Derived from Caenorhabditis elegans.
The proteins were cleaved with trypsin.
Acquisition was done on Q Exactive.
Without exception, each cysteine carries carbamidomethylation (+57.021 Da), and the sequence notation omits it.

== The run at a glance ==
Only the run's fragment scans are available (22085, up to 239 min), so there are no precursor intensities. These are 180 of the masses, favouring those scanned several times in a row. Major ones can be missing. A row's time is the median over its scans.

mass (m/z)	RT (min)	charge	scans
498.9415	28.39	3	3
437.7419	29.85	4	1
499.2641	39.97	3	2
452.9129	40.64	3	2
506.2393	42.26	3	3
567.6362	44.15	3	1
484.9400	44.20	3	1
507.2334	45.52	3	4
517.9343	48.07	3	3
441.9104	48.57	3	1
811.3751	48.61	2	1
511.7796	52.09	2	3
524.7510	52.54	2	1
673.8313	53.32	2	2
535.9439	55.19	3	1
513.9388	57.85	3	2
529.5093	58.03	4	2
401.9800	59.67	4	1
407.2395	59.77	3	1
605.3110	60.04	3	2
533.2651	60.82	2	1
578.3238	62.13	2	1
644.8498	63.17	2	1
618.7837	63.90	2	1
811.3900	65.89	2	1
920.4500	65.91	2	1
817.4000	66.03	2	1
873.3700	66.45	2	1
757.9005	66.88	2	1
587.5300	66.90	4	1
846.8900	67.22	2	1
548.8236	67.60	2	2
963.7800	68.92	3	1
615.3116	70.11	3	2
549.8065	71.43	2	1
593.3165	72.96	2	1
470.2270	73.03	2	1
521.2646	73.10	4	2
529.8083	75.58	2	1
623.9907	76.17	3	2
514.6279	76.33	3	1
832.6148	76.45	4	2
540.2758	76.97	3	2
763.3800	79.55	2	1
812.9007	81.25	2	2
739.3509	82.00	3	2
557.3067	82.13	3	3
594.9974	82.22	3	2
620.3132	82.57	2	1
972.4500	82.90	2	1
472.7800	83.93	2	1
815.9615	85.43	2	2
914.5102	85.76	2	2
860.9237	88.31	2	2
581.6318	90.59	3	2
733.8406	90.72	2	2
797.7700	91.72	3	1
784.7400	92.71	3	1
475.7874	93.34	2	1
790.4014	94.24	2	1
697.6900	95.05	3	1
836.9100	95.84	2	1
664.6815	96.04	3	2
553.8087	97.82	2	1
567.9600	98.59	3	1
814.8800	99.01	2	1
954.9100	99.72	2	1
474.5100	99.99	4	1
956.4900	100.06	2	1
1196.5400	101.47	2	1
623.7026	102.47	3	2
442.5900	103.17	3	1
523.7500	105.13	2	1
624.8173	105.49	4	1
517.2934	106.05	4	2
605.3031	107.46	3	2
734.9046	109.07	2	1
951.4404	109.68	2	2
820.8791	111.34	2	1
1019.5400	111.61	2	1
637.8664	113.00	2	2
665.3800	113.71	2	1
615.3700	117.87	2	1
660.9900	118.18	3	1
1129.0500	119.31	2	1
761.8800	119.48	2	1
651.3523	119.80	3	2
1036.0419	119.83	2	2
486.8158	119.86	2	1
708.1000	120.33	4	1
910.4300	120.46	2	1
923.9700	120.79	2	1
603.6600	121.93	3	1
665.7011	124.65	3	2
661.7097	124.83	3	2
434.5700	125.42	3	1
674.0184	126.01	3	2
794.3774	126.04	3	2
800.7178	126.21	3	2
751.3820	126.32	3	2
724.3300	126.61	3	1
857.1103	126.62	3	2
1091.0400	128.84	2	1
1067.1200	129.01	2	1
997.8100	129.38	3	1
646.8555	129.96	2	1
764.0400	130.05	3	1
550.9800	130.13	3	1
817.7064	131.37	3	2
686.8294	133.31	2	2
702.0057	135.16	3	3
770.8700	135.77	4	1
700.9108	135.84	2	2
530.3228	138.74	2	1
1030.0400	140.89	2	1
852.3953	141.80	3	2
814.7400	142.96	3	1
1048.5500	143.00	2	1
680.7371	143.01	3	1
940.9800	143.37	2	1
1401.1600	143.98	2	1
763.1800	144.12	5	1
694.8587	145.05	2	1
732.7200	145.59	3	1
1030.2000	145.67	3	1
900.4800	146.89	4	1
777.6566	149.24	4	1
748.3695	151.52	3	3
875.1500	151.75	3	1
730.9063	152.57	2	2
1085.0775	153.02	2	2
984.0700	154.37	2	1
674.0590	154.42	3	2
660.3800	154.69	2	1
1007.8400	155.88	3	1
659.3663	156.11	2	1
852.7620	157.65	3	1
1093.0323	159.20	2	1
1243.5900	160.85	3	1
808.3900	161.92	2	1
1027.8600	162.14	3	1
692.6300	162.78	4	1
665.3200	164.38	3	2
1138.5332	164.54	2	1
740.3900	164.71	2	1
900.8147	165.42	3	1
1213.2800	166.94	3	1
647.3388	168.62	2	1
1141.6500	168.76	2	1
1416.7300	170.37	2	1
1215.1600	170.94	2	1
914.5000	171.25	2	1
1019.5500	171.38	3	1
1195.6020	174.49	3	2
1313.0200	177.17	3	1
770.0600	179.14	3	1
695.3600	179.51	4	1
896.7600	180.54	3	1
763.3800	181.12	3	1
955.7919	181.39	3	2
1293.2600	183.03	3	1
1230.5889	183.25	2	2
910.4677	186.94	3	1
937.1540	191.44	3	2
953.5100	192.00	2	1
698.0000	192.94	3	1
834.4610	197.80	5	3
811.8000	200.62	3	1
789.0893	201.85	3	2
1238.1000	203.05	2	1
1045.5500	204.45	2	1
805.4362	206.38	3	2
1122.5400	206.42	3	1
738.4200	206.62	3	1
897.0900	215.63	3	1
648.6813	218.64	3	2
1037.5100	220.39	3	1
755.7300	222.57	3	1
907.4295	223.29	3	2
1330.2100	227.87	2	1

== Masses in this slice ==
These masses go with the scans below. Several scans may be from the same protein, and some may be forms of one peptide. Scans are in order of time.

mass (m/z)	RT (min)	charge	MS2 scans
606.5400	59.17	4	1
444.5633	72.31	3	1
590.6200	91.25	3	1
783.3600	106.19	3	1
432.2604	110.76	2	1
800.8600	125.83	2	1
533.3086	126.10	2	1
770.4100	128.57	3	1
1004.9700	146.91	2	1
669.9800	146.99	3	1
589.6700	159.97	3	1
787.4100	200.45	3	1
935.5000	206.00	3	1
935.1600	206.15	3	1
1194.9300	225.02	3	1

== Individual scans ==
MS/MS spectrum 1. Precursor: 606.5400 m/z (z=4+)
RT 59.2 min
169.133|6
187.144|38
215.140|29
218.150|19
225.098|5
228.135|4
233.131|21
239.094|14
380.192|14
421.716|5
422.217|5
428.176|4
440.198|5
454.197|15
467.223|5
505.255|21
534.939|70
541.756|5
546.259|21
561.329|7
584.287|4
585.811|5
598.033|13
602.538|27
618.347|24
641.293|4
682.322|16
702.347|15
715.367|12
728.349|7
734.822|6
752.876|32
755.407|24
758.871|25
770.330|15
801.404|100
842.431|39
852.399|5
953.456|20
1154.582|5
Candidate peptides:
1. [Acetyl]-SLHSSSEHSSATTNISHLCGLR, 0.99
Ion assignments:
- a2, 215.140
- b3, 380.192
- y7^2, 421.716
- y7^2 isotope, 422.217
- b8^2, 454.197
- b4, 467.223
- y4, 505.255
- y10^2, 585.811
- y5, 618.347
- b6, 641.293
- y13^2, 715.367
- b14^2, 734.822
- y6, 755.407
- y14^2, 758.871
- b7, 770.330
- y7, 842.431

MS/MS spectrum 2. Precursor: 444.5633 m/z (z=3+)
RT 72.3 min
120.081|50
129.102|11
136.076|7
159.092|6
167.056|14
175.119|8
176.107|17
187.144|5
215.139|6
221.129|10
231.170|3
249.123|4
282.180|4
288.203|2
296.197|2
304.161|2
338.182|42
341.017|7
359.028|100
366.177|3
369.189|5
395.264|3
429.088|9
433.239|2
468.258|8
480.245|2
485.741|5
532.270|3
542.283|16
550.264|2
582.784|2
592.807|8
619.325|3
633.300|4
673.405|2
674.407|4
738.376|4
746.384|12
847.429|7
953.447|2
Candidate peptides:
1. FTLTYRPDYR, 0.99
Ion assignments:
- imm F, 120.081
- imm Y, 136.076
- y1, 175.119
- a2, 221.129
- b2, 249.123
- y2, 338.182
- internal RPD, 369.189
- y7^2, 485.741
- y8^2, 542.283
- y4, 550.264
- y9^2, 592.807
- y7-NH3, 953.447

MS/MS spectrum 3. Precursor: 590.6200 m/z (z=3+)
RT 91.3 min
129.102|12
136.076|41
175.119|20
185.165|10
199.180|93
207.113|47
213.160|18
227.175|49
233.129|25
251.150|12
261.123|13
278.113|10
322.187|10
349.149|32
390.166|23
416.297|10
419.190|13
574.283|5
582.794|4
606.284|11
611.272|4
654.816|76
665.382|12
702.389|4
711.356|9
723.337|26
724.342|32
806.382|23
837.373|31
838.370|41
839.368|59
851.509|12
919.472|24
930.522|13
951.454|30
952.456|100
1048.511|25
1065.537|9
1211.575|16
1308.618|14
Candidate peptides:
1. AYNIPYEICDDKLR, 0.99
Ion assignments:
- imm Y, 136.076
- y1, 175.119
- a2, 207.113
- b3, 349.149
- internal PYE, 390.166
- y3, 416.297
- y9^2, 606.284
- y10^2, 654.816
- y11^2, 711.356
- y6, 806.382
- y7, 919.472
- y8, 1048.511
- y9, 1211.575
- y10, 1308.618

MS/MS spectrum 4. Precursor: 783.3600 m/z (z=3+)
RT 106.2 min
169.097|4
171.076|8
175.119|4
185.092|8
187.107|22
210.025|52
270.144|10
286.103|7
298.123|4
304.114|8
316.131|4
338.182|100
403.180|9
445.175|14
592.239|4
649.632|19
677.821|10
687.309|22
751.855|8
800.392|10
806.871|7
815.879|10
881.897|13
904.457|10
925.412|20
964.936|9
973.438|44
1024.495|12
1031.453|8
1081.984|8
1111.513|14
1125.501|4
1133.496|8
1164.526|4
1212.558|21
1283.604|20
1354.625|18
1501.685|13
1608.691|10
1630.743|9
Candidate peptides:
1. VSTDPSMEFAATSSHIYADYR, 0.90
Ion assignments:
- b2-H2O, 169.097
- y1, 175.119
- internal PS, 185.092
- b2, 187.107
- b3-H2O, 270.144
- internal STD-H2O, 286.103
- internal PSM-H2O, 298.123
- internal STD, 304.114
- internal PSM, 316.131
- y2, 338.182
- b4, 403.180
- internal PSME, 445.175
- internal PSMEF, 592.239
- y12^2, 677.821
- y5, 687.309
- y6, 800.392
- y14-H2O^2, 806.871
- y14^2, 815.879
- y17-NH3^2, 964.936
- y17^2, 973.438
- y8, 1024.495
- y9, 1111.513
- y10, 1212.558
- y11, 1283.604
- y12, 1354.625
- y13, 1501.685
- y14, 1630.743

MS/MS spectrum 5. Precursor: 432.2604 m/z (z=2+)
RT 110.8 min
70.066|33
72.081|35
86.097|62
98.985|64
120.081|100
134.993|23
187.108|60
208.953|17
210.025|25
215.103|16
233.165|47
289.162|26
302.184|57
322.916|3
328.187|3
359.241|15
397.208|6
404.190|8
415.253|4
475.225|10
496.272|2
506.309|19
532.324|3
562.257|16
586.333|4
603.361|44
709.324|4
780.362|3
Candidate peptides:
1. LFPFIAR, 0.95
Ion assignments:
- imm P, 70.066
- imm L/I, 86.097
- imm F, 120.081
- a2, 233.165
- y5^2, 302.184
- y3, 359.241
- y4, 506.309
- y5-NH3, 586.333
- y5, 603.361
Probable second peptide in the scan: DVLSVAFSADNR, 3+, precursor 431.89. Ions: b2 215.103, y2 289.162, b3 328.187, y3 404.190, y4 475.225, y5 562.257, y6 709.324, y7 780.362

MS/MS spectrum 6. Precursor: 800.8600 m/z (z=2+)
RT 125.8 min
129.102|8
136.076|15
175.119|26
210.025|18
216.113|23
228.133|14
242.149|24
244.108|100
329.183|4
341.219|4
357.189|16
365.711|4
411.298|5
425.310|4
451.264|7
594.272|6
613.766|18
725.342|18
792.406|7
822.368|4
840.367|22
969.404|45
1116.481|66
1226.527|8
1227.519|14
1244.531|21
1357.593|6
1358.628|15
Candidate peptides:
1. GWLQFEDNCYIR, 0.99
Ion assignments:
- imm Y, 136.076
- y1, 175.119
- a2, 216.113
- internal LQ, 242.149
- b2, 244.108
- b3, 357.189
- y3, 451.264
- y4-NH3, 594.272
- y9-H2O^2, 613.766
- y5, 725.342
- y6-H2O, 822.368
- y6, 840.367
- y7, 969.404
- y8, 1116.481
- y9-H2O, 1226.527
- y9-NH3, 1227.519
- y9, 1244.531

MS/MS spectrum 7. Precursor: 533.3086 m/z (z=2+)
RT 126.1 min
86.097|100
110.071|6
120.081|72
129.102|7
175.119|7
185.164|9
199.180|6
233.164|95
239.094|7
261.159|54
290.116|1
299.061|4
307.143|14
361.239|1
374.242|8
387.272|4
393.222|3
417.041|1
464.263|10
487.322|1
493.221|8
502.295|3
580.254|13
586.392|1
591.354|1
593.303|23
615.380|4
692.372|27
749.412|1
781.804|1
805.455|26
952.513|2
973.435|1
Candidate peptides:
1. LFIVEAFAR, 0.99
Ion assignments:
- imm L/I, 86.097
- imm F, 120.081
- y1, 175.119
- a2, 233.164
- b2, 261.159
- b3, 374.242
- y3, 393.222
- y4, 464.263
- y5, 593.303
- y6, 692.372
- y7, 805.455
- y8, 952.513

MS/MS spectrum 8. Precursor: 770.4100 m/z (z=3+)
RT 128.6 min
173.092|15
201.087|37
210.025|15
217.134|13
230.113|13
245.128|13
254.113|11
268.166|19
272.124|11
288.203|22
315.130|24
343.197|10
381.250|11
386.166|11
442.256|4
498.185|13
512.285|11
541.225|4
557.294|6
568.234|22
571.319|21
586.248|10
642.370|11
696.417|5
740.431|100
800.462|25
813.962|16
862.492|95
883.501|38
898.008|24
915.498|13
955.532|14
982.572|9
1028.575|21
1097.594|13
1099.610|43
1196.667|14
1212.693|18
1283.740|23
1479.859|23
Candidate peptides:
1. EAAENAPFPVAIALDTKGPEIR, 0.99
Ion assignments:
- a2, 173.092
- b2, 201.087
- internal PF-CO, 217.134
- internal PF, 245.128
- b3-H2O, 254.113
- internal PVA, 268.166
- b3, 272.124
- y2, 288.203
- internal AEN, 315.130
- internal PVAI, 381.250
- internal AAEN, 386.166
- b5-NH3, 498.185
- internal PFPVA, 512.285
- b6-H2O, 568.234
- y5, 571.319
- b6, 586.248
- y12^2, 642.370
- y14^2, 740.431
- y7, 800.462
- y15^2, 813.962
- y16^2, 862.492
- y17^2, 898.008
- y8, 915.498
- y9, 1028.575
- y10, 1099.610
- y11, 1212.693
- y12, 1283.740
- y14, 1479.859

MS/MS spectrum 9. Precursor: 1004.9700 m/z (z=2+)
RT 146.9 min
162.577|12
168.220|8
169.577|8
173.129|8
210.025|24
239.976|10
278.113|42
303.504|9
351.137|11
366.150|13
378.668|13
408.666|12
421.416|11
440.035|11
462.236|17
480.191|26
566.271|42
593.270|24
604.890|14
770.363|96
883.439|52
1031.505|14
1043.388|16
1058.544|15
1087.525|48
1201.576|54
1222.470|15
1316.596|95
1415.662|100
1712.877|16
Candidate peptides:
1. MAYNIVDNGFLGFNNYR picked at isotope +1, 0.99
Ion assignments:
- internal YN, 278.113
- b3, 366.150
- internal AYNI, 462.236
- b4, 480.191
- y4, 566.271
- b5, 593.270
- y6, 770.363
- y7, 883.439
- y9, 1087.525
- y10, 1201.576
- y11, 1316.596
- y12, 1415.662

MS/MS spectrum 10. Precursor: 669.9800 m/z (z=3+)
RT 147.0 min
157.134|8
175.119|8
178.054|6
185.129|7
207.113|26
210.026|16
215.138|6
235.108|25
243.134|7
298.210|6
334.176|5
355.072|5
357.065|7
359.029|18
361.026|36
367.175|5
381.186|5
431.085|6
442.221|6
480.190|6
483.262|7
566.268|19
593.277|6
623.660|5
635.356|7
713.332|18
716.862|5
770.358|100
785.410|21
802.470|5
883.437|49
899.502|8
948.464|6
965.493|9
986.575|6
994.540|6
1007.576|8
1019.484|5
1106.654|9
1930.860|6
Candidate peptides:
1. MAYNIVDNGFLGFNNYR, 0.90
Ion assignments:
- y1, 175.119
- internal AY-CO, 207.113
- internal AY, 235.108
- y7^2, 442.221
- b4, 480.190
- y4, 566.268
- b5, 593.277
- y5, 713.332
- y6, 770.358
- y7, 883.437

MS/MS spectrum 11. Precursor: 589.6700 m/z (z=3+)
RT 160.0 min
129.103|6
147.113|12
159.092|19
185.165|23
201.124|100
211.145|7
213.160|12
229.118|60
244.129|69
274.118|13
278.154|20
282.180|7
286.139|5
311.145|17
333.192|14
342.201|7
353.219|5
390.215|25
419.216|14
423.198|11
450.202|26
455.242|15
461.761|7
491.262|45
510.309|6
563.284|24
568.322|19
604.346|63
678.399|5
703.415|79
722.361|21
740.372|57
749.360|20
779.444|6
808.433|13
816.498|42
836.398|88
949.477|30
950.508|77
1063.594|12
Candidate peptides:
1. GFIHLGDPLIVITGWK picked at isotope +1, 0.99
Ion assignments:
- y1-H2O, 129.103
- y1, 147.113
- imm W, 159.092
- internal IV-CO, 185.165
- internal PL, 211.145
- internal IV, 213.160
- internal LGD, 286.139
- y2, 333.192
- y3, 390.215
- b8^2, 419.216
- internal HLGD, 423.198
- b4, 455.242
- y4, 491.262
- b5, 568.322
- y5, 604.346
- y6, 703.415
- b7-H2O, 722.361
- b7, 740.372
- y7, 816.498
- b9, 950.508
- b10, 1063.594

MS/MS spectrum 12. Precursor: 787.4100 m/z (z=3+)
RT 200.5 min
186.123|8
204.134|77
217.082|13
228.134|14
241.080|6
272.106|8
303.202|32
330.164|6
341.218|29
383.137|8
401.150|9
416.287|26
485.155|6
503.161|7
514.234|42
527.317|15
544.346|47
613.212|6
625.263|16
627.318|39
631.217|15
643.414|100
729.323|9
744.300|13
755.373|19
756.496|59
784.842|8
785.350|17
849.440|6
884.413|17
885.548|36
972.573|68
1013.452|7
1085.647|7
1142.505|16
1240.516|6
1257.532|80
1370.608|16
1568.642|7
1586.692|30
Candidate peptides: not identified

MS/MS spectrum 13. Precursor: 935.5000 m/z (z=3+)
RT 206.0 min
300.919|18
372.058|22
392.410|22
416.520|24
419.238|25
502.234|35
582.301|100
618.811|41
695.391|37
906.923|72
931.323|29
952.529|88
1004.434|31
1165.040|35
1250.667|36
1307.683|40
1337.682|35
Candidate peptides:
1. FLFGDKVTAADAAVFGQIASVIYPFR picked at isotope +1, 0.90
Ion assignments:
- y3, 419.238
- y4, 582.301
- b12^2, 618.811
- y5, 695.391
- y8, 952.529
- y11, 1250.667
- b13, 1307.683

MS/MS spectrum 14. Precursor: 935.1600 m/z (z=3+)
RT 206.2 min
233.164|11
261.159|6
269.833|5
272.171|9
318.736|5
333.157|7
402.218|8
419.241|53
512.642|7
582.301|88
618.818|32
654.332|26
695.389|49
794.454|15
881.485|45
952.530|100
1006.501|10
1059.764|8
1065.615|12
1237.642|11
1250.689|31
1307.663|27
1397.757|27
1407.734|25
Candidate peptides:
1. FLFGDKVTAADAAVFGQIASVIYPFR, 0.90
Ion assignments:
- a2, 233.164
- b2, 261.159
- internal FGQ, 333.157
- y3-NH3, 402.218
- y3, 419.241
- y4, 582.301
- b12^2, 618.818
- b13^2, 654.332
- y5, 695.389
- y6, 794.454
- y7, 881.485
- y8, 952.530
- y9, 1065.615
- y11, 1250.689
- b13, 1307.663
- y12, 1397.757

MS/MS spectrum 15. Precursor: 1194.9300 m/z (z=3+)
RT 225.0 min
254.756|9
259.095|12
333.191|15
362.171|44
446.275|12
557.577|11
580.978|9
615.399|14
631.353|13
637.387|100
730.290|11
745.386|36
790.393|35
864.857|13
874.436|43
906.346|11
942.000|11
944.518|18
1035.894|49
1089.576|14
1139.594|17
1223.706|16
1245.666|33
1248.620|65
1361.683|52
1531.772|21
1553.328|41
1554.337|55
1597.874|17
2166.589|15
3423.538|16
Candidate peptides:
1. IYIDDGLISLIVESCEETAVICTIENGGALGTR picked at isotope +1, 0.90
Ion assignments:
- y3, 333.191
- y4, 446.275
- y7, 631.353
- y8, 745.386
- b7, 790.393
- y9, 874.436
- y12, 1248.620
- y13, 1361.683
- y15, 1531.772

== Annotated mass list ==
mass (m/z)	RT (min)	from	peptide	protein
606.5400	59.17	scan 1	[Acetyl]-SLHSSSEHSSATTNISHLCGLR	pyk-2
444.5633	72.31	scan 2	FTLTYRPDYR	C12D12.1
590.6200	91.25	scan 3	AYNIPYEICDDKLR	cdr-2
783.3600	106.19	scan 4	VSTDPSMEFAATSSHIYADYR	pyk-2
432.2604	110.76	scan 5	LFPFIAR	acox-1.1
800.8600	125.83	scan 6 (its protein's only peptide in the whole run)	GWLQFEDNCYIR	clec-196 (rests on one peptide)
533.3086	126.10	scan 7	LFIVEAFAR	acox-1.1
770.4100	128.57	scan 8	EAAENAPFPVAIALDTKGPEIR	pyk-2
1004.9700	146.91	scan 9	MAYNIVDNGFLGFNNYR picked at isotope +1	acox-1.1
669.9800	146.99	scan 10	MAYNIVDNGFLGFNNYR	acox-1.1
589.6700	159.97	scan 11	GFIHLGDPLIVITGWK picked at isotope +1	pyk-2
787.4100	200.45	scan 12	no label	-
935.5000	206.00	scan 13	FLFGDKVTAADAAVFGQIASVIYPFR picked at isotope +1	cdr-2
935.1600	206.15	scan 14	FLFGDKVTAADAAVFGQIASVIYPFR	cdr-2
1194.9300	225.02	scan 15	IYIDDGLISLIVESCEETAVICTIENGGALGTR picked at isotope +1	pyk-2

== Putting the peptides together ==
- Scans 1, 4, 8, 11 and 15: 5 peptides of Pyruvate kinase (pyk-2, D3YT36). These scans cover residues 2-23, 82-103, 124-144, 156-188 and 483-498 of its 513 residues.
- Scans 3, 13 and 14: 2 peptides of CaDmium Responsive (cdr-2, G5ECX9). These scans cover residues 73-86 and 221-246 of its 278 residues.
- Scans 5, 7, 9 and 10: 3 peptides of Acyl-coenzyme A oxidase acox-1.1 (acox-1.1, O62140). These scans cover residues 243-259, 344-350 and 541-549 of its 674 residues.